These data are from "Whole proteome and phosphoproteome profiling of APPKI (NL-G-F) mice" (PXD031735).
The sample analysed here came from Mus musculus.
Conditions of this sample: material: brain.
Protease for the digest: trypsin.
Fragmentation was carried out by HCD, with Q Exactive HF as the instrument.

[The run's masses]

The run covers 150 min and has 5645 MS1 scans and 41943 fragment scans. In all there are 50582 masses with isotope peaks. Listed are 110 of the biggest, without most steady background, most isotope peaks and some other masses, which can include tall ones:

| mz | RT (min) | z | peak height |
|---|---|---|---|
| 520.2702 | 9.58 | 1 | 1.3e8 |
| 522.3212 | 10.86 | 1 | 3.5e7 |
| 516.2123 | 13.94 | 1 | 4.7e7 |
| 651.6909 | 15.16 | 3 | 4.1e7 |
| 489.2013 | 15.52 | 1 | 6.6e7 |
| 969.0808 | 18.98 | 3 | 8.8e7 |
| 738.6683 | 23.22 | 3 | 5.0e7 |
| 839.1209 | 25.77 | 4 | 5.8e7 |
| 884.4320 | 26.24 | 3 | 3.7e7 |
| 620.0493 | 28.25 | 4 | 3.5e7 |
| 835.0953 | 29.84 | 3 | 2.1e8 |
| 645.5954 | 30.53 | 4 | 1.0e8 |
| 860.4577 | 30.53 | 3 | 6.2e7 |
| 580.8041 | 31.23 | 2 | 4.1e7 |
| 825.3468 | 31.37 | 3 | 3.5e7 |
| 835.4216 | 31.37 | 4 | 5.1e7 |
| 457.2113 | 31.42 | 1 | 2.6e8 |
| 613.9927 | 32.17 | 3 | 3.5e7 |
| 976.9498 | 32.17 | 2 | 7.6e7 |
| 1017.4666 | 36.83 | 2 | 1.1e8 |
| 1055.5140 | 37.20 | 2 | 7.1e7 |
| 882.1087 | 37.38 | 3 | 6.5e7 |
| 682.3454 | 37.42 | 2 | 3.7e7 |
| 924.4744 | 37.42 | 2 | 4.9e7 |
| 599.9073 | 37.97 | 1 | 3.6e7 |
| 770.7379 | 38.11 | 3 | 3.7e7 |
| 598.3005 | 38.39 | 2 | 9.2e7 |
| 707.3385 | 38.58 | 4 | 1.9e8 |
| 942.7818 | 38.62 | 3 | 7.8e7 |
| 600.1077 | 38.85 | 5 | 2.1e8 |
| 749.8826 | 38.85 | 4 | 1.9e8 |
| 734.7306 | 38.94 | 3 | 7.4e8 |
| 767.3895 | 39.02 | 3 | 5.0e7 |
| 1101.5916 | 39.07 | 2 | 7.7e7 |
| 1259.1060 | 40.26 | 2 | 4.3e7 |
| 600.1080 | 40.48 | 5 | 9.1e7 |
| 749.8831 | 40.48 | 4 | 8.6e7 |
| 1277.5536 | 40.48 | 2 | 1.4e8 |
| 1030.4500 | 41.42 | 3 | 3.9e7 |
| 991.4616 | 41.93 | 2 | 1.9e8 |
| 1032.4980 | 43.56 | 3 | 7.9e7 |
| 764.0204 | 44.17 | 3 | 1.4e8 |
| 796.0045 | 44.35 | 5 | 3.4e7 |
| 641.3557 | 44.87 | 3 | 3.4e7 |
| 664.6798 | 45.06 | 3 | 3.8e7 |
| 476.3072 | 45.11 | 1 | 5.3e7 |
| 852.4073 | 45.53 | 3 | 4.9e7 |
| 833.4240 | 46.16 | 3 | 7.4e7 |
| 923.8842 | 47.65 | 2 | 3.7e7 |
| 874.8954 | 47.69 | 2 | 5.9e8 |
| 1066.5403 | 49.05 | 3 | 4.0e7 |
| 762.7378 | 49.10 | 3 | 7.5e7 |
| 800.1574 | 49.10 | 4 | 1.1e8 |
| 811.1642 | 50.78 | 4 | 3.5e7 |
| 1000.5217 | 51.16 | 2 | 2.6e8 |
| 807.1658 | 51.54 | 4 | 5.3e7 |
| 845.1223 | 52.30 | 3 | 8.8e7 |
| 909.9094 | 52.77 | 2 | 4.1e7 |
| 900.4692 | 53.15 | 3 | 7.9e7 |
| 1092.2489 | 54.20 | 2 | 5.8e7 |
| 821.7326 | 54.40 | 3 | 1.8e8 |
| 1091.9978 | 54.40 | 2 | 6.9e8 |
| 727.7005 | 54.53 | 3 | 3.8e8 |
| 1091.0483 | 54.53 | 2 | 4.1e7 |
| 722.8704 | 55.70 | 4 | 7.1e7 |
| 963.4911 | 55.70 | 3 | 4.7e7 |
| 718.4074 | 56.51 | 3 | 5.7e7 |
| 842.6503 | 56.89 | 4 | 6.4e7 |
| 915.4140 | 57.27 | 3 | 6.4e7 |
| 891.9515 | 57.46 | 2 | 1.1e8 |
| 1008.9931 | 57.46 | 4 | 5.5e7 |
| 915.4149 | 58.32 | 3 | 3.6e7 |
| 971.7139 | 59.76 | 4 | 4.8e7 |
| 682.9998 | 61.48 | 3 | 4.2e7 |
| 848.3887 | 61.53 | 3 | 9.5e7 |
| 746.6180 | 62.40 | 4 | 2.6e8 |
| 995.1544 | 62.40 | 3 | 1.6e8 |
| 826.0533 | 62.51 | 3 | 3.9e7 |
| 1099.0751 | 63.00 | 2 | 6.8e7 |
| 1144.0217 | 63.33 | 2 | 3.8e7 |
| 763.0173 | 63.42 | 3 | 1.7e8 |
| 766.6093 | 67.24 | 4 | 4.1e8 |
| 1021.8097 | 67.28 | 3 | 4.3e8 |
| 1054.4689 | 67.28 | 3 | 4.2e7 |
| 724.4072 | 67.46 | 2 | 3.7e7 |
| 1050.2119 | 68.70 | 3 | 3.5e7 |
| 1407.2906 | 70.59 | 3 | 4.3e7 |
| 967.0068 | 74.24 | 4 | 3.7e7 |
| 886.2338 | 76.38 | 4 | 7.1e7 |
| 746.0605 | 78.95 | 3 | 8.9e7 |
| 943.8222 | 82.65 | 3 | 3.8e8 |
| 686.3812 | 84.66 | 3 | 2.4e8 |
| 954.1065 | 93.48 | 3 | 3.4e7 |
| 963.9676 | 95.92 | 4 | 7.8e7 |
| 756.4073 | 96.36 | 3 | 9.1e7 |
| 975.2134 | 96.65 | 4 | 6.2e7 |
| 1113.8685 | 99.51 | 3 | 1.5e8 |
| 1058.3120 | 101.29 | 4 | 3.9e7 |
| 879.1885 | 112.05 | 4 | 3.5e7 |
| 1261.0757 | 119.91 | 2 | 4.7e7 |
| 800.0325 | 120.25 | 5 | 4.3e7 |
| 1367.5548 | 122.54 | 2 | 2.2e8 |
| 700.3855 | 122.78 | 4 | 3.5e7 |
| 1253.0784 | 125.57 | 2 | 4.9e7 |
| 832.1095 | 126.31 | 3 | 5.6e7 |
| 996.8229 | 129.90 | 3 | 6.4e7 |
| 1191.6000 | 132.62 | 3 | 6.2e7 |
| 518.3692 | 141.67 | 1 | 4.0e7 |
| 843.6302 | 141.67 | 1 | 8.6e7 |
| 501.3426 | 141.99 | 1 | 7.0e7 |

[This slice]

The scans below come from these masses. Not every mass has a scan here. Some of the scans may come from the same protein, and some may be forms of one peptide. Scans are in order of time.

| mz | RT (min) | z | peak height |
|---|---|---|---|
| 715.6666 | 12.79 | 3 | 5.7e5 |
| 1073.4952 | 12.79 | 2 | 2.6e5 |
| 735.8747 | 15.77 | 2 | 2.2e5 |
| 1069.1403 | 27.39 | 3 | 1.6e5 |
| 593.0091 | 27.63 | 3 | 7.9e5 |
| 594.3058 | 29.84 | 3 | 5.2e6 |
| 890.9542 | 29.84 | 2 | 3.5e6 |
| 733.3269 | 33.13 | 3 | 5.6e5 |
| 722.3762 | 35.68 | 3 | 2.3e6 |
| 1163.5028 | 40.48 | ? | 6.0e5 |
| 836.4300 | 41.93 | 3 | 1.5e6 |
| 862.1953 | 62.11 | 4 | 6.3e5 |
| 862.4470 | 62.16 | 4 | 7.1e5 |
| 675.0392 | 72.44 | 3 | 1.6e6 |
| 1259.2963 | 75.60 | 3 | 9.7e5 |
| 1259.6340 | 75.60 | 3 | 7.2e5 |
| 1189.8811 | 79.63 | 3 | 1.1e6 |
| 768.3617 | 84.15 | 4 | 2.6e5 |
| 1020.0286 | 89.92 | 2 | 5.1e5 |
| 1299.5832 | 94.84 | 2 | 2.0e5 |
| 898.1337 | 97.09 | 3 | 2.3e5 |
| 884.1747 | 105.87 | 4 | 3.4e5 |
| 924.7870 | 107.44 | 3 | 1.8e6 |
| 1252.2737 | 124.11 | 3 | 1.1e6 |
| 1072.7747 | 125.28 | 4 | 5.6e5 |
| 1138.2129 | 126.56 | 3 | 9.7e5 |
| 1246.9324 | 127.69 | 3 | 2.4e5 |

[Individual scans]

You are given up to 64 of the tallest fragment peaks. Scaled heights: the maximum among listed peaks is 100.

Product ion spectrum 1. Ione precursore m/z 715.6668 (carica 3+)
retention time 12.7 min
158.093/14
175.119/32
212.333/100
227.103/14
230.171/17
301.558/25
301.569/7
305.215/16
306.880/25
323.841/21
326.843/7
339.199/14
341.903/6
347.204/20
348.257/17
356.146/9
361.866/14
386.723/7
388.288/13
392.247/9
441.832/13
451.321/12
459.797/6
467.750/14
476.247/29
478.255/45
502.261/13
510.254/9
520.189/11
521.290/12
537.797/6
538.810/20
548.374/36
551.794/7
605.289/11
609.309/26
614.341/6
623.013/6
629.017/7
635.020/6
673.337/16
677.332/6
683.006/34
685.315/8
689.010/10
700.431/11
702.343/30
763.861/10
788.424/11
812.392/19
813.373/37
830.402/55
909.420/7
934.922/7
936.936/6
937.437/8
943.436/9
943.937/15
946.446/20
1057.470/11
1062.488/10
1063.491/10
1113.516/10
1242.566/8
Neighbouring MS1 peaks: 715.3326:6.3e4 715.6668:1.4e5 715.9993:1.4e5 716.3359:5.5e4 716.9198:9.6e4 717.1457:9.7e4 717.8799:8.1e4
Annotation:
175.119 → y1 +R
347.204 → y3 +TA
476.247 → y4 +E
605.289 → y5 +E
702.343 → y6 +P
830.402 → y7 +Q
392.247 → b1 +[+304.2071]-S
521.290 → b2 +E
339.199 → b3 2+ +R
467.750 → b5 2+ +QE
158.093 → y1-NH3
685.315 → y6-NH3
812.392 → y7-H2O
813.373 → y7-NH3
1113.516 → y10-H3PO4
1242.566 → y11-H3PO4
763.861 → y13-H3PO4 2+
788.424 → b4-NH3
502.261 → b6-H3PO4 2+
551.794 → b7-H3PO4 2+
609.309 → b8-H3PO4 2+
673.337 → b9-H3PO4 2+
683.006 → prec-H3PO4 3+
227.103 → int(PE)
356.146 → int(PEE)
305.215 → cleaved tag
Possible sequences:
1. [+304.2071]-SERQES[+79.9663]VDQPEETAR, 0.99
Protein: Spectrin beta chain (Sptbn4, Q8VIE5)

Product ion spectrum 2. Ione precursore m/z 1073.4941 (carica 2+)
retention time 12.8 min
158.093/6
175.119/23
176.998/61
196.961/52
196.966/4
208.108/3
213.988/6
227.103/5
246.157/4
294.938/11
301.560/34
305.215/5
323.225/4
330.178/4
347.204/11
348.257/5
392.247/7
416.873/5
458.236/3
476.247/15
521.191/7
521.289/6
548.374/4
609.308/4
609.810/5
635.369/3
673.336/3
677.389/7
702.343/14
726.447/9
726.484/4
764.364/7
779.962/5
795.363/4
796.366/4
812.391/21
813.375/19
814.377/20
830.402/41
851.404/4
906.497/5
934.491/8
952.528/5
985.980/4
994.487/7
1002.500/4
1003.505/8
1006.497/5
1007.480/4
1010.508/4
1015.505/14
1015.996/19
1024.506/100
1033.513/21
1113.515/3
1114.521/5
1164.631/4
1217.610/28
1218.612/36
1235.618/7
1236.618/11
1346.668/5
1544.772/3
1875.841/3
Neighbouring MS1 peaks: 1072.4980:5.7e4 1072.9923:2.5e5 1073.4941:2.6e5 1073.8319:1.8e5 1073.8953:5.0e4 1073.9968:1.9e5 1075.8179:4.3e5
Annotation:
175.119 → y1 +R
246.157 → y2 +A
347.204 → y3 +T
476.247 → y4 +E
702.343 → y6 +PE
830.402 → y7 +Q
392.247 → b1 +[+304.2071]-S
521.289 → b2 +E
677.389 → b3 +R
934.491 → b5 +QE
158.093 → y1-NH3
330.178 → y3-NH3
458.236 → y4-H2O
812.391 → y7-H2O
813.375 → y7-NH3
1113.515 → y10-H3PO4
1003.505 → b6-H3PO4
1217.610 → b8-H3PO4
609.308 → b8-H3PO4 2+
673.336 → b9-H3PO4 2+
906.497 → a5
305.215 → cleaved tag
609.810 → b8-H3PO4 2+ isotope
814.377 → y7-NH3 isotope
1114.521 → y10-H3PO4 isotope
1218.612 → b8-H3PO4 isotope
Possible sequences:
1. [+304.2071]-SERQES[+79.9663]VDQPEETAR isolated at M+1, 0.99
Protein: Spectrin beta chain (Sptbn4, Q8VIE5)

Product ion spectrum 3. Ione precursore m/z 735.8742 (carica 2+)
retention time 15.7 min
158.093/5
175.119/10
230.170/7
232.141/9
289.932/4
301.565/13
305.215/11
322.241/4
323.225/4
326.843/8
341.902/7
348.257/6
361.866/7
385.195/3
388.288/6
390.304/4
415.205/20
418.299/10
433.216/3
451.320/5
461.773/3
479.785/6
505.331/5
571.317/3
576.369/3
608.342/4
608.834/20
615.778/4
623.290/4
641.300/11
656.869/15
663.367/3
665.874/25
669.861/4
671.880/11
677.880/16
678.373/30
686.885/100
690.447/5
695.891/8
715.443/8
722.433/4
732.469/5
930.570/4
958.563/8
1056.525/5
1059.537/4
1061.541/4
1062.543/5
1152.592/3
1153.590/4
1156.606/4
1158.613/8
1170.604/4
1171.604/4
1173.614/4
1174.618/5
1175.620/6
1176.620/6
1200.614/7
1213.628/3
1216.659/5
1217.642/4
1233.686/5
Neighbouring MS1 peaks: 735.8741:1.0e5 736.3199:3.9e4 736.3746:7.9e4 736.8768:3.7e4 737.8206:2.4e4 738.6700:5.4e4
Annotation:
175.119 → y1 +R
232.141 → y2 +G
418.299 → b1 +[+304.2071]-L
505.331 → b2 +S
576.369 → b3 +A
732.469 → b4 +R
958.563 → b6 +PE
479.785 → b6 2+
158.093 → y1-NH3
415.205 → y5-H3PO4
641.300 → y7-H3PO4
715.443 → b4-NH3
571.317 → b9-H3PO4 2+
390.304 → a1
930.570 → a6
686.885 → prec-H3PO4 2+
305.215 → cleaved tag
Possible sequences:
1. [+304.2071]-LSARPEGGS[+79.9663]GR, 0.99
Protein: F-box only protein 41 (Fbxo41, Q6NS60)

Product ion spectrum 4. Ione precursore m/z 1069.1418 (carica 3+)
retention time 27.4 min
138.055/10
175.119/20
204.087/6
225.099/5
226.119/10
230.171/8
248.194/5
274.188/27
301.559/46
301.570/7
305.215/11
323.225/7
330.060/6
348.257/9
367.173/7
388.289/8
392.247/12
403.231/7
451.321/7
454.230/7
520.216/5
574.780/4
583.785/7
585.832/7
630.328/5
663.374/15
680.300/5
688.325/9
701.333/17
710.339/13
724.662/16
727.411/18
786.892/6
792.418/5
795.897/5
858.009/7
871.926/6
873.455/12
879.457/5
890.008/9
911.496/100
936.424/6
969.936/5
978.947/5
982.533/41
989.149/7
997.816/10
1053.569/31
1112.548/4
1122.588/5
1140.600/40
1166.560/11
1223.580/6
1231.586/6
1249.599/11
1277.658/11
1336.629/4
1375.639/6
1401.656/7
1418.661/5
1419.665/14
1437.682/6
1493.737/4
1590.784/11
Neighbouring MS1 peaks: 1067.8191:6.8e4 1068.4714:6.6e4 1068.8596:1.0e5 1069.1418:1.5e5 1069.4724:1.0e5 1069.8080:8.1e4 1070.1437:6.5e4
Annotation:
175.119 → y1 +R
274.188 → y2 +V
403.231 → y3 +E
727.411 → y6 +PQV
911.496 → y8 +PS
982.533 → y9 +A
1053.569 → y10 +A
1140.600 → y11 +S
1277.658 → y12 +H
1493.737 → y14 +SE
1590.784 → y15 +P
795.897 → y15 2+
392.247 → b1 +[+304.2071]-S
663.374 → b3 +RD
792.418 → b4 +E
879.457 → b5 +S
1166.560 → b8 +ASE
583.785 → b8 2+
1122.588 → y11-H2O
630.328 → y12-H2O 2+
786.892 → y15-H2O 2+
574.780 → b8-H2O 2+
1249.599 → b9-H2O
1336.629 → b10-H3PO4
225.099 → int(HS)
226.119 → int(PQ)
367.173 → int(HSAA)
454.230 → int(PQVE)
305.215 → cleaved tag
Possible sequences:
1. [+304.2071]-SRDESASETS[+79.9663]T[+79.9663]PSEHSAAPSPQVEVR, 0.40
2. [+304.2071]-SRDESASET[+79.9663]ST[+79.9663]PSEHSAAPSPQVEVR, 0.35
3. [+304.2071]-SRDESAS[+79.9663]ETST[+79.9663]PSEHSAAPSPQVEVR, 0.10
4. [+304.2071]-SRDESASETST[+79.9663]PS[+79.9663]EHSAAPSPQVEVR, 0.05
Localization is not certain.
Protein: Unconventional myosin-XVIIIa (Myo18a, Q9JMH9)

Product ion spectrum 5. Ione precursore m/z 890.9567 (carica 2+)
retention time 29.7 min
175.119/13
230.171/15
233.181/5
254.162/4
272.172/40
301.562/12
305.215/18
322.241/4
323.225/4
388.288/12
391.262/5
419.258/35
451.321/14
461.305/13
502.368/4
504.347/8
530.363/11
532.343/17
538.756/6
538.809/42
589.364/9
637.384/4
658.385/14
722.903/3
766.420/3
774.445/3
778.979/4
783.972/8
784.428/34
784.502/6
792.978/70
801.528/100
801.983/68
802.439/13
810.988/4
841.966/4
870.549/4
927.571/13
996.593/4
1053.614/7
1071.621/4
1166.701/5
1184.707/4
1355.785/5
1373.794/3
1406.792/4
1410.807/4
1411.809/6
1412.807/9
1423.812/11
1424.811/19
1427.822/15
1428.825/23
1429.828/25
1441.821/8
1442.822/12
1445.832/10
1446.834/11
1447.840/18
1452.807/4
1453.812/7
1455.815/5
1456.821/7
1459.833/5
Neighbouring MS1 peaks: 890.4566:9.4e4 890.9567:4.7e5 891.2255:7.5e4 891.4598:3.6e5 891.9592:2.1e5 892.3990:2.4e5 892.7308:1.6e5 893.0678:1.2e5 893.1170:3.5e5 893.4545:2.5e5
Annotation:
175.119 → y1 +R
272.172 → y2 +P
801.528 → y4 +PK[+304.2071]
419.258 → b1 +[+304.2071]-N
532.343 → b2 +L
589.364 → b3 +G
254.162 → y2-H2O
784.502 → y4-NH3
870.549 → y5-H3PO4
927.571 → y6-H3PO4
658.385 → b4-H3PO4
391.262 → a1
504.347 → a2
841.966 → prec-H3PO4 2+
305.215 → cleaved tag
Possible sequences:
1. [+304.2071]-NLGS[+79.9663]GS[+79.9663]PK[+304.2071]PR, 0.99
Protein: Dihydropyrimidinase-related protein 2 (Dpysl2, A0AAQ4VMY7)

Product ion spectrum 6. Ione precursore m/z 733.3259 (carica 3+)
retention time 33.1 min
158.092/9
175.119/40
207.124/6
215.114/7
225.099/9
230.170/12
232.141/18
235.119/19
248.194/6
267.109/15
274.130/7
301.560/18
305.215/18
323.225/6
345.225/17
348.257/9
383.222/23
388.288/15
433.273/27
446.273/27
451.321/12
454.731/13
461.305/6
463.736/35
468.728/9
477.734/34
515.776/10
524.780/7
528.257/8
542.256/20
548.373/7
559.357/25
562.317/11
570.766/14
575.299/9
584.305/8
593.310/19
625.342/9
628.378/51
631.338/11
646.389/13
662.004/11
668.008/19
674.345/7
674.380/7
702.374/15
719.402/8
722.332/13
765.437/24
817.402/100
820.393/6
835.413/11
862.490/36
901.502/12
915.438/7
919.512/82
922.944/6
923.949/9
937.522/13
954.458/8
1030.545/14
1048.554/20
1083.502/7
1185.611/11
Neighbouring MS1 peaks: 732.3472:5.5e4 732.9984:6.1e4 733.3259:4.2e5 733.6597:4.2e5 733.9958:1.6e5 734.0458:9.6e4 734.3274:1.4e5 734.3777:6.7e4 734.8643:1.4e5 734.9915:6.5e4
Annotation:
175.119 → y1 +R
232.141 → y2 +G
345.225 → y3 +L
446.273 → y4 +T
559.357 → y5 +L
433.273 → b1 +[+304.2071]-Q
562.317 → b2 +E
158.092 → y1-NH3
215.114 → y2-NH3
628.378 → y6-H3PO4
765.437 → y7-H3PO4
383.222 → y7-H3PO4 2+
862.490 → y8-H3PO4
919.512 → y9-H3PO4
1048.554 → y10-H3PO4
524.780 → y10-H3PO4 2+
1185.611 → y11-H3PO4
593.310 → y11-H3PO4 2+
631.338 → b3-H3PO4
702.374 → b4-H3PO4
817.402 → b5-H3PO4
954.458 → b6-H3PO4
477.734 → b6-H3PO4 2+
1083.502 → b7-H3PO4
542.256 → b7-H3PO4 2+
570.766 → b8-H3PO4 2+
207.124 → int(PH-CO)
235.119 → int(PH)
267.109 → int(HE)
305.215 → cleaved tag
Possible sequences:
1. [+304.2071]-QES[+79.9663]ADHEGPHS[+79.9663]LTLGR, 0.99
Protein: Spectrin beta chain (Sptbn4, Q8VIE5)

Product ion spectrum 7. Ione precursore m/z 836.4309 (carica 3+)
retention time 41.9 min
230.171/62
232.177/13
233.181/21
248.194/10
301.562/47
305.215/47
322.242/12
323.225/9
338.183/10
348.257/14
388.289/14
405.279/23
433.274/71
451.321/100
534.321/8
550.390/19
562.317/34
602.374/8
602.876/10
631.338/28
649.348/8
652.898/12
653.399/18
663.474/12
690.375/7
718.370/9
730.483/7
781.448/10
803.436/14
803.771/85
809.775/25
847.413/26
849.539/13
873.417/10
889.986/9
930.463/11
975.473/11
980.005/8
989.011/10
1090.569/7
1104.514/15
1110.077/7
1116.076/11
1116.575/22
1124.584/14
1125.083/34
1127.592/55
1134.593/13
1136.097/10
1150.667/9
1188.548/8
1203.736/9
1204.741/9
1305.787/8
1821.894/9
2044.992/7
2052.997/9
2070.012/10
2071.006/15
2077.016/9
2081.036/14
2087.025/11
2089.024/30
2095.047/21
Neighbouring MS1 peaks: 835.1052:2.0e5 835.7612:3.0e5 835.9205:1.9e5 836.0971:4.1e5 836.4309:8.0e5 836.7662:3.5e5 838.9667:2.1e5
Annotation:
451.321 → y1 +K[+304.2071]
550.390 → y2 +V
663.474 → y3 +L
849.539 → y5 +GE
1203.736 → y8 +PTR
602.374 → y8 2+
652.898 → y9 2+ +T
781.448 → y11 2+ +QE
433.274 → b1 +[+304.2071]-Q
562.317 → b2 +E
649.348 → b3 +S
631.338 → b3-H2O
718.370 → b4-H3PO4
847.413 → b5-H3PO4
975.473 → b6-H3PO4
1104.514 → b7-H3PO4
873.417 → b13-H3PO4 2+
405.279 → a1
534.321 → a2
803.436 → prec-H3PO4 3+
305.215 → cleaved tag
602.876 → y8 2+ isotope
653.399 → y9 2+ isotope
803.771 → prec-H3PO4 3+ isotope
1204.741 → y8 isotope
Possible sequences:
1. [+304.2071]-QESS[+79.9663]EQETPTRGELVK[+304.2071] isolated at M+1, 0.90
2. [+304.2071]-QES[+79.9663]SEQETPTRGELVK[+304.2071] isolated at M+1, 0.10
Localization is not certain.
Protein: Spectrin beta chain (Sptbn4, Q8VIE5)

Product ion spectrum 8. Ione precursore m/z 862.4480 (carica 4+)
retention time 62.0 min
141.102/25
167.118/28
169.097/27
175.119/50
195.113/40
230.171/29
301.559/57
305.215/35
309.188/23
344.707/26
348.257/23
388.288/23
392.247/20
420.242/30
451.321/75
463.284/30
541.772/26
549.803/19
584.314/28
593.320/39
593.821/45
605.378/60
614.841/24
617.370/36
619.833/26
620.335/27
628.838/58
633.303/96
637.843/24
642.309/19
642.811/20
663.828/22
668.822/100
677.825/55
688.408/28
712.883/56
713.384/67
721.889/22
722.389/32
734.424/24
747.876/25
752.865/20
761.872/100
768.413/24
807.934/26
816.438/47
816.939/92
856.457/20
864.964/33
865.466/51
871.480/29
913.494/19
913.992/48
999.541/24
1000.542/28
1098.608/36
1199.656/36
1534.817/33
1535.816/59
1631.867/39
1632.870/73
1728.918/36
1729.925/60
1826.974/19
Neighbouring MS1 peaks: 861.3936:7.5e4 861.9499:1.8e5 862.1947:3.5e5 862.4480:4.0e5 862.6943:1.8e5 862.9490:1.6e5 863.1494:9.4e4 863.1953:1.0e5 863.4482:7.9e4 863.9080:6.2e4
Annotation:
175.119 → y1 +R
605.378 → y5
734.424 → y6 +E
871.480 → y7 +H
999.541 → y8 +Q
1098.608 → y9 +V
549.803 → y9 2+
1199.656 → y10 +T
1534.817 → y13 +PTH
1631.867 → y14 +P
816.438 → y14 2+
1728.918 → y15 +P
864.964 → y15 2+
913.494 → y16 2+ +P
392.247 → b1 +[+304.2071]-S
541.772 → b7 2+
642.309 → b10 2+ +GGS
677.825 → b11 2+ +A
761.872 → b13 2+ +PA
856.457 → y15-NH3 2+
617.370 → b3-H3PO4
309.188 → b3-H3PO4 2+
688.408 → b4-H3PO4
344.707 → b4-H3PO4 2+
593.320 → b10-H3PO4 2+
633.303 → b10-H2O 2+
628.838 → b11-H3PO4 2+
668.822 → b11-H2O 2+
712.883 → b13-H3PO4 2+
752.865 → b13-H2O 2+
141.102 → int(AP-CO)
167.118 → int(PP-CO)
169.097 → int(AP)
195.113 → int(PP)
305.215 → cleaved tag
593.821 → b10-H3PO4 2+ isotope
642.811 → b10 2+ isotope
713.384 → b13-H3PO4 2+ isotope
816.939 → y14 2+ isotope
865.466 → y15 2+ isotope
913.992 → y16 2+ isotope
1000.542 → y8 isotope
1535.816 → y13 isotope
1632.870 → y14 isotope
1729.925 → y15 isotope
Possible sequences:
1. [+304.2071]-SRS[+79.9663]APAQGGSAPAPPPPPTHTVQHEGFLLR isolated at M+2, 0.95
Protein: Spectrin beta chain (Sptbn4, Q8VIE5)

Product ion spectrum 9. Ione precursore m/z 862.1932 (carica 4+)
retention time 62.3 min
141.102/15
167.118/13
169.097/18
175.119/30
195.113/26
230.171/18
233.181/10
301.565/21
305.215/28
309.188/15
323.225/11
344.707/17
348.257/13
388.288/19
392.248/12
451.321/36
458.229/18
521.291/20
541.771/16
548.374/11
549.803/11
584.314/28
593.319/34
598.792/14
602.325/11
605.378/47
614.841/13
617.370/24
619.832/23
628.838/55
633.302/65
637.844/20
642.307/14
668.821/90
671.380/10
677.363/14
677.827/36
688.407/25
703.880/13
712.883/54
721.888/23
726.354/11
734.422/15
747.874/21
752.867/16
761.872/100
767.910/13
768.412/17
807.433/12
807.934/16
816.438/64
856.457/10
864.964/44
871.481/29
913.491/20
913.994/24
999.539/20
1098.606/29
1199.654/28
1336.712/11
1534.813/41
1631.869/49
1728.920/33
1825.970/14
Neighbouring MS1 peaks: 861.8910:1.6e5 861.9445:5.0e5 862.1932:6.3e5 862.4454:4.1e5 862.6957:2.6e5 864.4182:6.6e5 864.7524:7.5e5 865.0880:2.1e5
Annotation:
175.119 → y1 +R
605.378 → y5
734.422 → y6 +E
871.481 → y7 +H
999.539 → y8 +Q
1098.606 → y9 +V
549.803 → y9 2+
1199.654 → y10 +T
1336.712 → y11 +H
1534.813 → y13 +PT
767.910 → y13 2+
1631.869 → y14 +P
816.438 → y14 2+
1728.920 → y15 +P
864.964 → y15 2+
1825.970 → y16 +P
913.491 → y16 2+
392.248 → b1 +[+304.2071]-S
541.771 → b7 2+
598.792 → b9 2+ +GG
642.307 → b10 2+ +S
677.827 → b11 2+ +A
726.354 → b12 2+ +P
761.872 → b13 2+ +A
807.433 → y14-H2O 2+
856.457 → y15-NH3 2+
617.370 → b3-H3PO4
309.188 → b3-H3PO4 2+
688.407 → b4-H3PO4
344.707 → b4-H3PO4 2+
521.291 → b8-H3PO4 2+
593.319 → b10-H3PO4 2+
633.302 → b10-H2O 2+
628.838 → b11-H3PO4 2+
668.821 → b11-H2O 2+
677.363 → b12-H3PO4 2+
712.883 → b13-H3PO4 2+
752.867 → b13-H2O 2+
141.102 → int(AP-CO)
167.118 → int(PP-CO)
169.097 → int(AP)
195.113 → int(PP)
305.215 → cleaved tag
768.412 → y13 2+ isotope
807.934 → y14-H2O 2+ isotope
913.994 → y16 2+ isotope
Possible sequences:
1. [+304.2071]-SRS[+79.9663]APAQGGSAPAPPPPPTHTVQHEGFLLR isolated at M+1, 0.95
Protein: Spectrin beta chain (Sptbn4, Q8VIE5)

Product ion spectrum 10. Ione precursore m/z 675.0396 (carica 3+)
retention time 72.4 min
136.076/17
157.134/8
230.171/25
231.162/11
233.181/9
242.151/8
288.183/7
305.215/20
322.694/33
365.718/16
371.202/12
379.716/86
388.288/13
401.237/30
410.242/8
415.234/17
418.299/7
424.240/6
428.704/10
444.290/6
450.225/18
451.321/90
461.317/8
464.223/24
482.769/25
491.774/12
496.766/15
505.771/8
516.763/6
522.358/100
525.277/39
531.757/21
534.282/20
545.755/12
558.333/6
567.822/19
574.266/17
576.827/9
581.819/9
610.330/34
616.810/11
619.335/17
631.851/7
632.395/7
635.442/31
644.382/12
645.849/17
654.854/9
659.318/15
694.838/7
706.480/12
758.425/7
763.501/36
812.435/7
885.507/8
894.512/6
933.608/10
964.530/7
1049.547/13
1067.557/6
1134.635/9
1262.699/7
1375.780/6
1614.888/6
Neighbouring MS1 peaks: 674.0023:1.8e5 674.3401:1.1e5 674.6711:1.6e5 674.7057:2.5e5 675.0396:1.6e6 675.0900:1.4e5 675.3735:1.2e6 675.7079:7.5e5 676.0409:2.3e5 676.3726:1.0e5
Annotation:
451.321 → y1 +K[+304.2071]
522.358 → y2 +A
635.442 → y3 +L
706.480 → y4 +A
763.501 → y5 +G
933.608 → y7 +GI
461.317 → b1 +[+304.2071]-R
231.162 → b1 2+
288.183 → b2 2+ +N
428.704 → b4 2+ +S[+79.9663]N
464.223 → b5 2+ +A
545.755 → b6 2+ +Y
574.266 → b7 2+ +G
659.318 → b9 2+ +IG
694.838 → b10 2+ +A
558.333 → b2-NH3
644.382 → b3-H3PO4
322.694 → b3-H3PO4 2+
758.425 → b4-H3PO4
379.716 → b4-H3PO4 2+
415.234 → b5-H3PO4 2+
496.766 → b6-H3PO4 2+
1049.547 → b7-H3PO4
525.277 → b7-H3PO4 2+
581.819 → b8-H3PO4 2+
610.330 → b9-H3PO4 2+
645.849 → b10-H3PO4 2+
242.151 → int(IGA)
136.076 → imm Y
305.215 → cleaved tag
Possible sequences:
1. [+304.2071]-RNS[+79.9663]NAYGIGALAK[+304.2071], 0.99
Protein: Protein FAM131B (Fam131b, Q3TY60)

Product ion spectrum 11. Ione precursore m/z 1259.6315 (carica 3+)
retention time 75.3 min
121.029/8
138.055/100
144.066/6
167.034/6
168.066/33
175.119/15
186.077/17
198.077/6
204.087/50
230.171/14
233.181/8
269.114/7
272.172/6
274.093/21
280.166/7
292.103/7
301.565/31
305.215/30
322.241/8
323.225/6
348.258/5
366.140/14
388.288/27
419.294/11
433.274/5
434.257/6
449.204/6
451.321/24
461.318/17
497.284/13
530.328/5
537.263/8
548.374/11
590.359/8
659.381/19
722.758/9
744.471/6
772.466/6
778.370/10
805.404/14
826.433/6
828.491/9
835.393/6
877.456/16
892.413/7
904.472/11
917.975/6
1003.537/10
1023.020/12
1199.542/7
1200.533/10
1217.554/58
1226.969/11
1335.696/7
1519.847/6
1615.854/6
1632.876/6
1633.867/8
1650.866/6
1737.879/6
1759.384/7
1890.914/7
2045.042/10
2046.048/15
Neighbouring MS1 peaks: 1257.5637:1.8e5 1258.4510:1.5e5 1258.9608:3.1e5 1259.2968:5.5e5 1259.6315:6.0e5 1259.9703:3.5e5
Annotation:
175.119 → y1 +R
537.263 → y5
778.370 → y8 +PGS
835.393 → y9 +G
892.413 → y10 +G
1217.554 → y15
2045.042 → y21
1023.020 → y21 2+
461.318 → b1 +[+304.2071]-R
590.359 → b2 +E
1199.542 → y15-H2O
1200.533 → y15-NH3
659.381 → b3-H3PO4
772.466 → b4-H3PO4
1335.696 → b10-H3PO4
1632.876 → b13-H3PO4
828.491 → int(PGGPSK[+304.2071])
305.215 → cleaved tag
1633.867 → b13-H3PO4 isotope
2046.048 → y21 isotope
Possible sequences:
1. [+304.2071]-RES[+79.9663]LTSFGNGPLSPGGPSK[+304.2071]PGGGGGGPGSSSTSR isolated at M+2, 0.60
2. [+304.2071]-RESLT[+79.9663]SFGNGPLSPGGPSK[+304.2071]PGGGGGGPGSSSTSR isolated at M+2, 0.10
3. [+304.2071]-RESLTSFGNGPLS[+79.9663]PGGPSK[+304.2071]PGGGGGGPGSSSTSR isolated at M+2, 0.10
4. [+304.2071]-RESLTS[+79.9663]FGNGPLSPGGPSK[+304.2071]PGGGGGGPGSSSTSR isolated at M+2, 0.10
Localization is not certain.
Protein: Inositol 1,4,5-trisphosphate-gated calcium channel ITPR1 (Itpr1, P11881)

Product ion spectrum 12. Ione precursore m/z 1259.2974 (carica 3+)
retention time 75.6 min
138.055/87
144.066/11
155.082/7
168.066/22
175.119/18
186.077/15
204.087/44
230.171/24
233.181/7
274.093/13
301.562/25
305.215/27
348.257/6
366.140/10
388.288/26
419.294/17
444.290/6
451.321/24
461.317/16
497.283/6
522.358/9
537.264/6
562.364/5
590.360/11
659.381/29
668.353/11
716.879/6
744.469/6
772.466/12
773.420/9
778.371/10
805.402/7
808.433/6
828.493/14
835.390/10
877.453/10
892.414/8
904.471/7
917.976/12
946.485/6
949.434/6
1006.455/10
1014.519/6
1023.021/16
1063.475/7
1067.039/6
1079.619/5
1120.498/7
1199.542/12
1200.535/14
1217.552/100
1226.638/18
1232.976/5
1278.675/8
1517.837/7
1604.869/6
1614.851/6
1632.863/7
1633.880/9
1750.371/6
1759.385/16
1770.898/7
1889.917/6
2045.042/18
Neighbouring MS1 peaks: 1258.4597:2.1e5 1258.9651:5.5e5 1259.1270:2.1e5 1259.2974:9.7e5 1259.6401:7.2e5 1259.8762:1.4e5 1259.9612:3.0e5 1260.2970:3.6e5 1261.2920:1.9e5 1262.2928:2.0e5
Annotation:
175.119 → y1 +R
537.264 → y5
778.371 → y8 +PGS
835.390 → y9 +G
892.414 → y10 +G
949.434 → y11 +G
1006.455 → y12 +G
1063.475 → y13 +G
1120.498 → y14 +G
1217.552 → y15 +P
2045.042 → y21
1023.021 → y21 2+
461.317 → b1 +[+304.2071]-R
590.360 → b2 +E
1199.542 → y15-H2O
1200.535 → y15-NH3
659.381 → b3-H3PO4
772.466 → b4-H3PO4
1278.675 → b9-H3PO4
668.353 → b10-H3PO4 2+
716.879 → b11-H3PO4 2+
773.420 → b12-H3PO4 2+
1632.863 → b13-H3PO4
1014.519 → b18-H3PO4 2+
562.364 → a2
828.493 → int(PGGPSK[+304.2071])
305.215 → cleaved tag
1633.880 → b13-H3PO4 isotope
Possible sequences:
1. [+304.2071]-RES[+79.9663]LTSFGNGPLSPGGPSK[+304.2071]PGGGGGGPGSSSTSR isolated at M+1, 0.80
2. [+304.2071]-RESLT[+79.9663]SFGNGPLSPGGPSK[+304.2071]PGGGGGGPGSSSTSR isolated at M+1, 0.10
3. [+304.2071]-RESLTS[+79.9663]FGNGPLSPGGPSK[+304.2071]PGGGGGGPGSSSTSR isolated at M+1, 0.10
Localization is not certain.
Protein: Inositol 1,4,5-trisphosphate-gated calcium channel ITPR1 (Itpr1, P11881)

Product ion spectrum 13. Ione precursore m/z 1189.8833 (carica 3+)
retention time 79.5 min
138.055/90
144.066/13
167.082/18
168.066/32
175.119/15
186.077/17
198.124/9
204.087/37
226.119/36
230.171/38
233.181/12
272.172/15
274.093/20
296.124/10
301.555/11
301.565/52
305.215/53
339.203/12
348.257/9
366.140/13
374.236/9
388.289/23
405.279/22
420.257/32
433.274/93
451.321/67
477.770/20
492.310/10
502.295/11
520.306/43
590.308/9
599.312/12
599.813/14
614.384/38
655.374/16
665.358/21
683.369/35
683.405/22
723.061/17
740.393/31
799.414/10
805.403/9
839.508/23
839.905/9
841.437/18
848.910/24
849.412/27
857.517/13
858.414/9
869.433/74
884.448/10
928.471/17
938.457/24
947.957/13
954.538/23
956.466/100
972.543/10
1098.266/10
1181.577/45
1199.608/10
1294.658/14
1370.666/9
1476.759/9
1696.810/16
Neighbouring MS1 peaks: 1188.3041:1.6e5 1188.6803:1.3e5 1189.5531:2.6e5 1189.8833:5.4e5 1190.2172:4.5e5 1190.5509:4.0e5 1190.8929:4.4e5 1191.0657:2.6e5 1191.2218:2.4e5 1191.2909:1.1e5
Annotation:
451.321 → y1 +K[+304.2071]
614.384 → y2 +Y
433.274 → b1 +[+304.2071]-Q
520.306 → b2 +S
683.369 → b3 +Y
740.393 → b4 +G
869.433 → b5 +E
956.466 → b6 +S
1181.577 → b8 +PQ
1294.658 → b9 +L
683.405 → y3-H3PO4
839.508 → y4-H3PO4
420.257 → y4-H3PO4 2+
954.538 → y5-H3PO4
477.770 → y5-H3PO4 2+
599.312 → y7-H3PO4 2+
1696.810 → y12-H3PO4
848.910 → y12-H3PO4 2+
947.957 → y14-H3PO4 2+
502.295 → b2-H2O
665.358 → b3-H2O
938.457 → b6-H2O
1476.759 → b11-H3PO4
405.279 → a1
492.310 → a2
655.374 → a3
841.437 → a5
928.471 → a6
198.124 → int(PQ-CO)
226.119 → int(PQ)
339.203 → int(PQL)
305.215 → cleaved tag
599.813 → y7-H3PO4 2+ isotope
849.412 → y12-H3PO4 2+ isotope
Possible sequences:
1. [+304.2071]-QSYGESPQLLS[+79.9663]PTPTEGDQDDRS[+79.9663]YK[+304.2071] isolated at M+1, 0.90
2. [+304.2071]-QSYGESPQLLSPT[+79.9663]PTEGDQDDRS[+79.9663]YK[+304.2071] isolated at M+1, 0.05
Localization is not certain.
Protein: Isoform 4 of Actin-binding LIM protein 2 (Ablim2, Q8BL65-4) (or a close relative)

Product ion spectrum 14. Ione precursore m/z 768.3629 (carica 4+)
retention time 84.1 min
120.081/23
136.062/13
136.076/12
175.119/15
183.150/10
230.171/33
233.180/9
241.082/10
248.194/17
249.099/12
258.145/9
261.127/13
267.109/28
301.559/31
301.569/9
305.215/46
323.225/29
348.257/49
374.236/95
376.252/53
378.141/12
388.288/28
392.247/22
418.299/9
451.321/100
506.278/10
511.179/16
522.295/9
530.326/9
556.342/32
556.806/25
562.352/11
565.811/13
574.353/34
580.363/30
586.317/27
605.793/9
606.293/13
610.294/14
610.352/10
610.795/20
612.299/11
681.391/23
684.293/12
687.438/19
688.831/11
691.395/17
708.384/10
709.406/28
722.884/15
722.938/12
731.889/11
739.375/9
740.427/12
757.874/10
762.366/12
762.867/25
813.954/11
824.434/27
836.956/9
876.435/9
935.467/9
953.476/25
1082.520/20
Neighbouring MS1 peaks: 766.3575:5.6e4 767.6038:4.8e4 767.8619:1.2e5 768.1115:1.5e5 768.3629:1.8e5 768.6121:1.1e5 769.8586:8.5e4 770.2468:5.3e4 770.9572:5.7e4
Annotation:
451.321 → y1 +K[+304.2071]
580.363 → y2 +E
709.406 → y3 +E
824.434 → y4 +D
953.476 → y5 +E
1082.520 → y6 +E
610.294 → y7 2+ +H
684.293 → b3 +[+304.2071]-S[+79.9663]PD
562.352 → y2-H2O
691.395 → y3-H2O
935.467 → y5-H2O
586.317 → b3-H3PO4
522.295 → b7-H3PO4 2+
605.793 → b8-H3PO4 2+
876.435 → b13-H3PO4 2+
511.179 → int(HEED)
606.293 → int(PIHEE)
120.081 → imm F
305.215 → cleaved tag
610.795 → y7 2+ isotope
Possible sequences:
1. [+304.2071]-S[+79.9663]PDSTLRS[+79.9663]PSFPIHEEDEEK[+304.2071] isolated at M+2, 0.80
2. [+304.2071]-S[+79.9663]PDSTLRSPS[+79.9663]FPIHEEDEEK[+304.2071] isolated at M+2, 0.10
Localization is not certain.
Protein: E3 ubiquitin-protein ligase MGRN1 (Mgrn1, Q9D074)

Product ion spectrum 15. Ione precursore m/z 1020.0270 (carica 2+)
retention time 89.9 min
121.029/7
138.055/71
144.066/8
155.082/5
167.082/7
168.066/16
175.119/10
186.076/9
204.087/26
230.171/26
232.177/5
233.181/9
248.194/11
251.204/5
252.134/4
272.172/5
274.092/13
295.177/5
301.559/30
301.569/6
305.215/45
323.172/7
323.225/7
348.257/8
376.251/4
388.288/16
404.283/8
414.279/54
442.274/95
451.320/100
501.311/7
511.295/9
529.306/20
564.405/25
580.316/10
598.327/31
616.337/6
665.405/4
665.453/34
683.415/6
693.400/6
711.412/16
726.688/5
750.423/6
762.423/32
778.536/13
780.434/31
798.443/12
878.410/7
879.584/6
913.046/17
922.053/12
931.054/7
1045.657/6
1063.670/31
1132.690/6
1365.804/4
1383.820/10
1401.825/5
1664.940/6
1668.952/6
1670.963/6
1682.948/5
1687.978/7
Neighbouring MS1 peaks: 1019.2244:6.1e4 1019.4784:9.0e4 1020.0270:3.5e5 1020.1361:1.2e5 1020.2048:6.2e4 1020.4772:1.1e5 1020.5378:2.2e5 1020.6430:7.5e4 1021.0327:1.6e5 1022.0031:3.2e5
Annotation:
451.320 → y1 +K[+304.2071]
564.405 → y2 +L
665.453 → y3 +T
778.536 → y4 +L
879.584 → y5 +T
1063.670 → y7 +PS
442.274 → b1 +[+304.2071]-H
529.306 → b2 +S
1045.657 → y7-H2O
1132.690 → y8-H3PO4
511.295 → b2-H2O
598.327 → b3-H3PO4
711.412 → b4-H3PO4
878.410 → b5-H3PO4
414.279 → a1
501.311 → a2
305.215 → cleaved tag
Possible sequences:
1. [+304.2071]-HSS[+79.9663]IS[+79.9663]PSTLTLK[+304.2071], 0.80
2. [+304.2071]-HSS[+79.9663]ISPS[+79.9663]TLTLK[+304.2071], 0.10
3. [+304.2071]-HSSIS[+79.9663]PS[+79.9663]TLTLK[+304.2071], 0.05
Localization is not certain.
Protein: Cyclin-dependent kinase 13 (Cdk13, Q69ZA1)

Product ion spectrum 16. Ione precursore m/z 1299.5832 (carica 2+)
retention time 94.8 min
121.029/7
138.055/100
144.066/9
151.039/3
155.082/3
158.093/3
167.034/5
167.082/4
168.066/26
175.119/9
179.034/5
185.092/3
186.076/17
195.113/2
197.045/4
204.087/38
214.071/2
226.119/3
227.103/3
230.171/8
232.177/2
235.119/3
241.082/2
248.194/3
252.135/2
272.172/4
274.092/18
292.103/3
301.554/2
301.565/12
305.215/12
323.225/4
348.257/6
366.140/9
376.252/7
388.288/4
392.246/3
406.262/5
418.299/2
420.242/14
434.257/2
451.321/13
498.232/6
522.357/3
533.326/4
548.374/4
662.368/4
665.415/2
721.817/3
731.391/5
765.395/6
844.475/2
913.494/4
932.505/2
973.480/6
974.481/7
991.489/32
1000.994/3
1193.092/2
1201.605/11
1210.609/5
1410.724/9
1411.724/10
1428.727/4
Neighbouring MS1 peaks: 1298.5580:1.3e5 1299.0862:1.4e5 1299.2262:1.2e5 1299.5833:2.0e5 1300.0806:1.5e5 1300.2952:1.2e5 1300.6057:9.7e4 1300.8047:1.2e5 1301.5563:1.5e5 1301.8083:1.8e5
Annotation:
175.119 → y1 +R
765.395 → y7
991.489 → y9 +PE
420.242 → b1 +[+304.2071]-D
533.326 → b2 +L
662.368 → b3 +E
158.093 → y1-NH3
973.480 → y9-H2O
731.391 → b4-H3PO4
844.475 → b5-H3PO4
392.246 → a1
305.215 → cleaved tag
974.481 → y9-H2O isotope
Possible sequences:
1. [+304.2071]-DLES[+79.9663]LS[+79.9663]PREDPEMSTALSR isolated at M+1, 0.80
Protein: Protein FAM131B (Fam131b, Q3TY60), if the peptide is right

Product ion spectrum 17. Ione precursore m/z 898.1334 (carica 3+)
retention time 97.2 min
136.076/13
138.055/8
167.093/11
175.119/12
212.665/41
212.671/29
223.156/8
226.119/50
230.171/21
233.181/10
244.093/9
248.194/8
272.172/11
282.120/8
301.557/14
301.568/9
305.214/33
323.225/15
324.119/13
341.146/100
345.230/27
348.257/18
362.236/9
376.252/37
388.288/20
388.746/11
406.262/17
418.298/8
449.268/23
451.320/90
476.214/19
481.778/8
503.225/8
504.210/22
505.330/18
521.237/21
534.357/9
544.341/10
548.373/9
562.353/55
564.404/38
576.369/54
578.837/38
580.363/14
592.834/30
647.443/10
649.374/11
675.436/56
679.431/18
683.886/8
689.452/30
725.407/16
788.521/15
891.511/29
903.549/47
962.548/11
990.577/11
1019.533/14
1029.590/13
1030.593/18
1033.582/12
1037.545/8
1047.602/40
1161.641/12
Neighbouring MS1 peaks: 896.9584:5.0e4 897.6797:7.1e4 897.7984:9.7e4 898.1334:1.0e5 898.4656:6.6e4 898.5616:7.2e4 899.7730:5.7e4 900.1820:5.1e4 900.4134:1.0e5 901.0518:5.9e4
Annotation:
451.320 → y1 +K[+304.2071]
564.404 → y2 +L
679.431 → y3 +D
362.236 → b1 +[+304.2071]-G
449.268 → b2 +S
562.353 → b3 +I
675.436 → b4 +I
788.521 → b5 +L
903.549 → b6 +D
990.577 → b7 +S
1047.602 → b8 +G
592.834 → b9 2+ +H
649.374 → b10 2+ +L
1037.545 → y7-H2O
544.341 → b3-H2O
1029.590 → b8-H2O
683.886 → b11-H3PO4 2+
534.357 → a3
647.443 → a4
282.120 → int(SGH)
305.214 → cleaved tag
1030.593 → b8-H2O isotope
Possible sequences:
1. [+304.2071]-GSIILDSGHLS[+79.9663]TASSSDDLK[+304.2071] isolated at M+1, 0.30
2. [+304.2071]-GSIILDSGHLSTASS[+79.9663]SDDLK[+304.2071] isolated at M+1, 0.25
3. [+304.2071]-GSIILDSGHLSTASSS[+79.9663]DDLK[+304.2071] isolated at M+1, 0.25
4. [+304.2071]-GSIILDSGHLSTAS[+79.9663]SSDDLK[+304.2071] isolated at M+1, 0.15
Localization is not certain.
Protein: Unconventional myosin-XVIIIa (Myo18a, Q9JMH9)

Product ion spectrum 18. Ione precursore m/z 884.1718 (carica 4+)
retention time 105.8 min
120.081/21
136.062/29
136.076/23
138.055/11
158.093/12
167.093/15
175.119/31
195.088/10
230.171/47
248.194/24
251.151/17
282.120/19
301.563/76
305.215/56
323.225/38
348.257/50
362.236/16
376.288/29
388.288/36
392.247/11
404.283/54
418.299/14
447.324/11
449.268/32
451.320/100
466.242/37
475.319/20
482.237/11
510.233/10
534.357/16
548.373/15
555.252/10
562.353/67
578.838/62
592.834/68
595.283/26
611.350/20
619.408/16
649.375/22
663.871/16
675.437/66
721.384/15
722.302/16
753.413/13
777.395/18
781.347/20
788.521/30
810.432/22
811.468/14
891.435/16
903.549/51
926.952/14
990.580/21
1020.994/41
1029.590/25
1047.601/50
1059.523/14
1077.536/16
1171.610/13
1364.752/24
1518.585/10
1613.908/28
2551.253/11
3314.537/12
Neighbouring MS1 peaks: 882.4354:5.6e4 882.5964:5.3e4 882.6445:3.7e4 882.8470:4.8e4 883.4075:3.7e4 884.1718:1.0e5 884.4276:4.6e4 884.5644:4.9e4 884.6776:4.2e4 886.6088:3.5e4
Annotation:
175.119 → y1 +R
466.242 → y4 +GSF
595.283 → y5 +E
781.347 → y7 +GE
663.871 → y9 2+ +LK[+304.2071]
721.384 → y10 2+ +D
362.236 → b1 +[+304.2071]-G
449.268 → b2 +S
562.353 → b3 +I
675.437 → b4 +I
788.521 → b5 +L
903.549 → b6 +D
990.580 → b7 +S
1047.601 → b8 +G
592.834 → b9 2+ +H
649.375 → b10 2+ +L
158.093 → y1-NH3
1029.590 → b8-H2O
534.357 → a3
282.120 → int(SGH)
120.081 → imm F
305.215 → cleaved tag
Possible sequences:
1. [+304.2071]-GSIILDSGHLSTAS[+79.9663]S[+79.9663]SDDLK[+304.2071]GEEGSFR, 0.15
2. [+304.2071]-GSIILDSGHLSTAS[+79.9663]SS[+79.9663]DDLK[+304.2071]GEEGSFR, 0.10
3. [+304.2071]-GSIILDSGHLSTASS[+79.9663]S[+79.9663]DDLK[+304.2071]GEEGSFR, 0.10
4. [+304.2071]-GSIILDSGHLS[+79.9663]TAS[+79.9663]SSDDLK[+304.2071]GEEGSFR, 0.10
Localization is not certain.
Protein: Unconventional myosin-XVIIIa (Myo18a, Q9JMH9), if the peptide is right

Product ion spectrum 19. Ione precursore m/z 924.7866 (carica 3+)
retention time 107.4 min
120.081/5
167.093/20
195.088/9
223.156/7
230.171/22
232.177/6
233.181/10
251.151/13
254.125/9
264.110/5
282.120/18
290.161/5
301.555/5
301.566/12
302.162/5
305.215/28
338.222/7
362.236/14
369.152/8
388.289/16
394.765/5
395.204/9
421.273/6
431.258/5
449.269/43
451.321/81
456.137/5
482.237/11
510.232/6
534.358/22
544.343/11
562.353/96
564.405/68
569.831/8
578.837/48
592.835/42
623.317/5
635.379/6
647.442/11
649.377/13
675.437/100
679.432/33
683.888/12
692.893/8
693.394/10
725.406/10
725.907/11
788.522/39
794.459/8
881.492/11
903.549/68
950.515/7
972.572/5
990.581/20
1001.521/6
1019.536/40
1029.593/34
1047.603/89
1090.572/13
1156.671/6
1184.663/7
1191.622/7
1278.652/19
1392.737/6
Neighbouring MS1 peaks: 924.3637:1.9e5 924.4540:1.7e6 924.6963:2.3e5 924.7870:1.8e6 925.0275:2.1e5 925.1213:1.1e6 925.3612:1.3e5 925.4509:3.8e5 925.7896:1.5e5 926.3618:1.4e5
Annotation:
451.321 → y1 +K[+304.2071]
564.405 → y2 +L
679.432 → y3 +D
794.459 → y4 +D
881.492 → y5 +S
362.236 → b1 +[+304.2071]-G
449.269 → b2 +S
562.353 → b3 +I
675.437 → b4 +I
788.522 → b5 +L
903.549 → b6 +D
990.581 → b7 +S
1047.603 → b8 +G
1184.663 → b9 +H
592.835 → b9 2+
649.377 → b10 2+ +L
692.893 → b11 2+ +S
950.515 → y6-H3PO4
431.258 → b2-H2O
544.343 → b3-H2O
972.572 → b7-H2O
1029.593 → b8-H2O
683.888 → b11-H2O 2+
421.273 → a2
534.358 → a3
647.442 → a4
1156.671 → a9
167.093 → int(GH-CO)
195.088 → int(GH)
223.156 → int(HL-CO)
251.151 → int(HL)
264.110 → int(SGH-H2O)
282.120 → int(SGH)
395.204 → int(SGHL)
305.215 → cleaved tag
693.394 → b11 2+ isotope
Possible sequences:
1. [+304.2071]-GSIILDSGHLSTAS[+79.9663]S[+79.9663]SDDLK[+304.2071] isolated at M+1, 0.35
2. [+304.2071]-GSIILDSGHLST[+79.9663]ASS[+79.9663]SDDLK[+304.2071] isolated at M+1, 0.20
3. [+304.2071]-GSIILDSGHLS[+79.9663]TASS[+79.9663]SDDLK[+304.2071] isolated at M+1, 0.20
4. [+304.2071]-GSIILDSGHLS[+79.9663]TAS[+79.9663]SSDDLK[+304.2071] isolated at M+1, 0.05
Localization is not certain.
Protein: Unconventional myosin-XVIIIa (Myo18a, Q9JMH9), if the peptide is right

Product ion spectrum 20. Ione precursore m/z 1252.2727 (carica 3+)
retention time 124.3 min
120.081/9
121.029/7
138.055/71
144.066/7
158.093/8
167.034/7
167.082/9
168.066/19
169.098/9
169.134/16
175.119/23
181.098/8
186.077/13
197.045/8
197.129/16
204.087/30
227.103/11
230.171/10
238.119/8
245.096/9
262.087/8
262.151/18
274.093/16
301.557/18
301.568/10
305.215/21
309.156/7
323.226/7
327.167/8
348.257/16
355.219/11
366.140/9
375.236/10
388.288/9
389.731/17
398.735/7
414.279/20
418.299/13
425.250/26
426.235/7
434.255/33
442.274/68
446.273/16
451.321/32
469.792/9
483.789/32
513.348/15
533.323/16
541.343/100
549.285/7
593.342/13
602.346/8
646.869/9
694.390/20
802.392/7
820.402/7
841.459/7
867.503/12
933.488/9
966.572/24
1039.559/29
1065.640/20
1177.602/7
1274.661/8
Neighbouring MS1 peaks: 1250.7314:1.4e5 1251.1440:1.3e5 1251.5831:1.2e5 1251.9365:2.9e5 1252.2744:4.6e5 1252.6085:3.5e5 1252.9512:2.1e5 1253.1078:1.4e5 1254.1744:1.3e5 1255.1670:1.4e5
Annotation:
175.119 → y1 +R
262.151 → y2 +S
375.236 → y3 +L
446.273 → y4 +A
593.342 → y5 +F
694.390 → y6 +T
841.459 → y7 +F
1039.559 → y9 +PT
442.274 → b1 +[+304.2071]-H
541.343 → b2 +V
355.219 → b4 2+ +PA
398.735 → b5 2+ +S
867.503 → b6 +A
434.255 → b6 2+
966.572 → b7 +V
483.789 → b7 2+
1065.640 → b8 +V
533.323 → b8 2+
158.093 → y1-NH3
389.731 → b5-H2O 2+
425.250 → b6-H2O 2+
646.869 → b11-H3PO4 2+
414.279 → a1
513.348 → a2
169.098 → int(PA)
169.134 → int(VP-CO)
197.129 → int(VP)
262.087 → int(M[+15.9949]N)
327.167 → int(PASA)
426.235 → int(PASAV)
120.081 → imm F
305.215 → cleaved tag
Possible sequences:
1. [+304.2071]-HVPASAVVSS[+79.9663]AM[+15.9949]NSAPVLGTSPSS[+79.9663]PTFTFALSR isolated at M+1, 0.20
2. [+304.2071]-HVPASAVVSS[+79.9663]AM[+15.9949]NSAPVLGTS[+79.9663]PSSPTFTFALSR isolated at M+1, 0.15
3. [+304.2071]-HVPASAVVS[+79.9663]SAM[+15.9949]NSAPVLGTSPSS[+79.9663]PTFTFALSR isolated at M+1, 0.10
4. [+304.2071]-HVPASAVVS[+79.9663]SAM[+15.9949]NSAPVLGTS[+79.9663]PSSPTFTFALSR isolated at M+1, 0.05
Localization is not certain.
Protein: Rho GTPase-activating protein 23 (Arhgap23, Q69ZH9), if the peptide is right

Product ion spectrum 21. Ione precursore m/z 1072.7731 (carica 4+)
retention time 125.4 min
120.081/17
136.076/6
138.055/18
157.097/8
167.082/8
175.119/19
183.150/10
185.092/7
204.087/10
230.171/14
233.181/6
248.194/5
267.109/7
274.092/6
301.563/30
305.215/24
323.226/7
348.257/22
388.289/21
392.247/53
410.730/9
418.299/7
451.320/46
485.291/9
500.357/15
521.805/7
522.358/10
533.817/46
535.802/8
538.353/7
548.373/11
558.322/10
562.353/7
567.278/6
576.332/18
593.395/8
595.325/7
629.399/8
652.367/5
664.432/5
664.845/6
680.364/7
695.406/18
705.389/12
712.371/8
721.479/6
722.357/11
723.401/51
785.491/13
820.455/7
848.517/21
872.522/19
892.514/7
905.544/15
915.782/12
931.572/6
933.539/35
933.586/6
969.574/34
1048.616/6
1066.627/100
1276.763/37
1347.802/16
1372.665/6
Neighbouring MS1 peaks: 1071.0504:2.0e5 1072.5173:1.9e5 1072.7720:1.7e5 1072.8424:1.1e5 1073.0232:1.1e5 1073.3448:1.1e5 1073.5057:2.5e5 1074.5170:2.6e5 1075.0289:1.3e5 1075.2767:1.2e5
Annotation:
175.119 → y1 +R
500.357 → y4 +LVL
629.399 → y5 +E
785.491 → y7 +GV
872.522 → y8 +S
969.574 → y9 +P
485.291 → y9 2+
1066.627 → y10 +P
533.817 → y10 2+
1276.763 → y12 +PL
1347.802 → y13 +A
392.247 → b1 +[+304.2071]-S
576.332 → b3 +PS
723.401 → b4 +F
820.455 → b5 +P
933.539 → b6 +I
535.802 → b7 2+ +H
664.845 → b9 2+ +EE
722.357 → b10 2+ +D
1048.616 → y10-H2O
558.322 → b3-H2O
705.389 → b4-H2O
695.406 → a4
905.544 → a6
157.097 → int(GV)
167.082 → int(PS-H2O)
185.092 → int(PS)
267.109 → int(HE)
562.353 → int(EK[+304.2071])
567.278 → int(PPSGVE)
120.081 → imm F
305.215 → cleaved tag
Possible sequences:
1. [+304.2071]-SPSFPIHEEDEEK[+304.2071]LS[+79.9663]EDS[+79.9663]DAPLPPSGVELVLR isolated at M+1, 0.99
Protein: E3 ubiquitin-protein ligase MGRN1 (Mgrn1, Q9D074)

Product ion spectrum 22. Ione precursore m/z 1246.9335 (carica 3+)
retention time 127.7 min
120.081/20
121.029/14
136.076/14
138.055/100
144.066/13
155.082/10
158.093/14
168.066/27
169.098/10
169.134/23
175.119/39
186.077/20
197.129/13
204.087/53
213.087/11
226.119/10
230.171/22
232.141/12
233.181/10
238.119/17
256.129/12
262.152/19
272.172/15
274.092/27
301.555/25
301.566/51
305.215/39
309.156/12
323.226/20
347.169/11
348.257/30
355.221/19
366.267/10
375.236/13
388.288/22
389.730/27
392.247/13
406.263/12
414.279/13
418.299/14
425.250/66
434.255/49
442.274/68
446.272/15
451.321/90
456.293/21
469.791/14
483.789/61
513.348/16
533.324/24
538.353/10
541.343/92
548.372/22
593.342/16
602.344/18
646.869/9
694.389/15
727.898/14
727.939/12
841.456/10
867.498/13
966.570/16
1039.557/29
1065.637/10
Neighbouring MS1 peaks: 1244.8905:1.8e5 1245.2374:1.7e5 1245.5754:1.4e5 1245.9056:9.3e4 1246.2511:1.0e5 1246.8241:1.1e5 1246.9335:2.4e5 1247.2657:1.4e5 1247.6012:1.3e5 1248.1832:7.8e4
Annotation:
175.119 → y1 +R
262.152 → y2 +S
375.236 → y3 +L
446.272 → y4 +A
593.342 → y5 +F
694.389 → y6 +T
841.456 → y7 +F
1039.557 → y9 +PT
442.274 → b1 +[+304.2071]-H
541.343 → b2 +V
355.221 → b4 2+ +PA
867.498 → b6 +SA
434.255 → b6 2+
966.570 → b7 +V
483.789 → b7 2+
1065.637 → b8 +V
533.324 → b8 2+
158.093 → y1-NH3
389.730 → b5-H2O 2+
425.250 → b6-H2O 2+
646.869 → b11-H3PO4 2+
414.279 → a1
513.348 → a2
169.098 → int(PA)
169.134 → int(VP-CO)
197.129 → int(VP)
238.119 → int(PAS-H2O)
256.129 → int(PAS)
120.081 → imm F
305.215 → cleaved tag
Possible sequences:
1. [+304.2071]-HVPASAVVSS[+79.9663]AMNSAPVLGTSPSS[+79.9663]PTFTFALSR isolated at M+1, 0.20
2. [+304.2071]-HVPASAVVS[+79.9663]SAMNSAPVLGTSPSS[+79.9663]PTFTFALSR isolated at M+1, 0.15
3. [+304.2071]-HVPASAVVSS[+79.9663]AMNSAPVLGTS[+79.9663]PSSPTFTFALSR isolated at M+1, 0.10
4. [+304.2071]-HVPASAVVS[+79.9663]SAMNSAPVLGTS[+79.9663]PSSPTFTFALSR isolated at M+1, 0.10
Localization is not certain.
Protein: Rho GTPase-activating protein 23 (Arhgap23, Q69ZH9), if the peptide is right

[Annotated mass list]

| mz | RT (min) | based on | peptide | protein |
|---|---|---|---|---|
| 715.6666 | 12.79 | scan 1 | [+304.2071]-SERQES[+79.9663]VDQPEETAR | Sptbn4 |
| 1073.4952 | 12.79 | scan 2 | [+304.2071]-SERQES[+79.9663]VDQPEETAR isolated at M+1 | Sptbn4 |
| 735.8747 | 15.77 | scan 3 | [+304.2071]-LSARPEGGS[+79.9663]GR | Fbxo41 |
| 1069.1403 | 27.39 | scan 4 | [+304.2071]-SRDESASETS[+79.9663]T[+79.9663]PSEHSAAPSPQVEVR (site uncertain) | Myo18a |
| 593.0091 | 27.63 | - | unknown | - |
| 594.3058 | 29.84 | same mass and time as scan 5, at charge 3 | [+304.2071]-NLGS[+79.9663]GS[+79.9663]PK[+304.2071]PR | Dpysl2 |
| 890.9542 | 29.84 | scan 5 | [+304.2071]-NLGS[+79.9663]GS[+79.9663]PK[+304.2071]PR | Dpysl2 |
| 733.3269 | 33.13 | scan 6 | [+304.2071]-QES[+79.9663]ADHEGPHS[+79.9663]LTLGR | Sptbn4 |
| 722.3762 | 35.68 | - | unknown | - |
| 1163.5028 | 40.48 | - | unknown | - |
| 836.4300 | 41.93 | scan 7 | [+304.2071]-QESS[+79.9663]EQETPTRGELVK[+304.2071] isolated at M+1 (site uncertain) | Sptbn4 |
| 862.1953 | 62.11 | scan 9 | [+304.2071]-SRS[+79.9663]APAQGGSAPAPPPPPTHTVQHEGFLLR isolated at M+1 | Sptbn4 |
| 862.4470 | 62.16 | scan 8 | [+304.2071]-SRS[+79.9663]APAQGGSAPAPPPPPTHTVQHEGFLLR isolated at M+2 | Sptbn4 |
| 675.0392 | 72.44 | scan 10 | [+304.2071]-RNS[+79.9663]NAYGIGALAK[+304.2071] | Fam131b |
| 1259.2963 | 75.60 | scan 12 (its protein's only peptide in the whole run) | [+304.2071]-RES[+79.9663]LTSFGNGPLSPGGPSK[+304.2071]PGGGGGGPGSSSTSR isolated at M+1 (site uncertain) | Itpr1 (rests on one peptide) |
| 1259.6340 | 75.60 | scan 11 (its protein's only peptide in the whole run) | [+304.2071]-RES[+79.9663]LTSFGNGPLSPGGPSK[+304.2071]PGGGGGGPGSSSTSR isolated at M+2 (site uncertain) | Itpr1 (rests on one peptide) |
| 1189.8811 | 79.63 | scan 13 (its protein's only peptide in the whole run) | [+304.2071]-QSYGESPQLLS[+79.9663]PTPTEGDQDDRS[+79.9663]YK[+304.2071] isolated at M+1 (site uncertain) | Ablim2 (or a close relative) (rests on one peptide) |
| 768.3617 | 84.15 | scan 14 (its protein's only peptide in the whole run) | [+304.2071]-S[+79.9663]PDSTLRS[+79.9663]PSFPIHEEDEEK[+304.2071] isolated at M+2 (site uncertain) | Mgrn1 (rests on one peptide) |
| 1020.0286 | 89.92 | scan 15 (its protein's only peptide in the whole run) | [+304.2071]-HSS[+79.9663]IS[+79.9663]PSTLTLK[+304.2071] (site uncertain) | Cdk13 (rests on one peptide) |
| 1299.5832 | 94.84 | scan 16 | [+304.2071]-DLES[+79.9663]LS[+79.9663]PREDPEMSTALSR isolated at M+1 (uncertain) | Fam131b, if the peptide is right |
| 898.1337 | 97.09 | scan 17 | [+304.2071]-GSIILDSGHLS[+79.9663]TASSSDDLK[+304.2071] isolated at M+1 (site uncertain) | Myo18a |
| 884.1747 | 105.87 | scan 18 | [+304.2071]-GSIILDSGHLSTAS[+79.9663]S[+79.9663]SDDLK[+304.2071]GEEGSFR (only a guess) | Myo18a, if the peptide is right |
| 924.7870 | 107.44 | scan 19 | [+304.2071]-GSIILDSGHLSTAS[+79.9663]S[+79.9663]SDDLK[+304.2071] isolated at M+1 (only a guess) | Myo18a, if the peptide is right |
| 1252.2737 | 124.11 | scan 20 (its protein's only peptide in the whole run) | [+304.2071]-HVPASAVVSS[+79.9663]AM[+15.9949]NSAPVLGTSPSS[+79.9663]PTFTFALSR isolated at M+1 (only a guess) | Arhgap23, if the peptide is right (rests on one peptide) |
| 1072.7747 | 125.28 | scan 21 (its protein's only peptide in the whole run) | [+304.2071]-SPSFPIHEEDEEK[+304.2071]LS[+79.9663]EDS[+79.9663]DAPLPPSGVELVLR isolated at M+1 | Mgrn1 (rests on one peptide) |
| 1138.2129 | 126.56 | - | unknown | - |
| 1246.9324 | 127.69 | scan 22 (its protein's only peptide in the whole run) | [+304.2071]-HVPASAVVSS[+79.9663]AMNSAPVLGTSPSS[+79.9663]PTFTFALSR isolated at M+1 (only a guess) | Arhgap23, if the peptide is right (rests on one peptide) |

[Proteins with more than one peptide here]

- Scans 1, 2, 6, 7, 8 and 9: 4 peptides of Spectrin beta chain (Sptbn4, Q8VIE5). These scans cover residues 2245-2259, 2266-2281, 2299-2314 and 2395-2424 of its 2561 residues.
- Scans 4 and 17: 2 peptides of Unconventional myosin-XVIIIa (Myo18a, Q9JMH9). These scans cover residues 88-107 and 145-170 of its 2050 residues. Scans 18 and 19 may belong here too.
- Scans 14 and 21: 2 peptides of E3 ubiquitin-protein ligase MGRN1 (Mgrn1, Q9D074). These scans cover residues 428-466 of its 532 residues.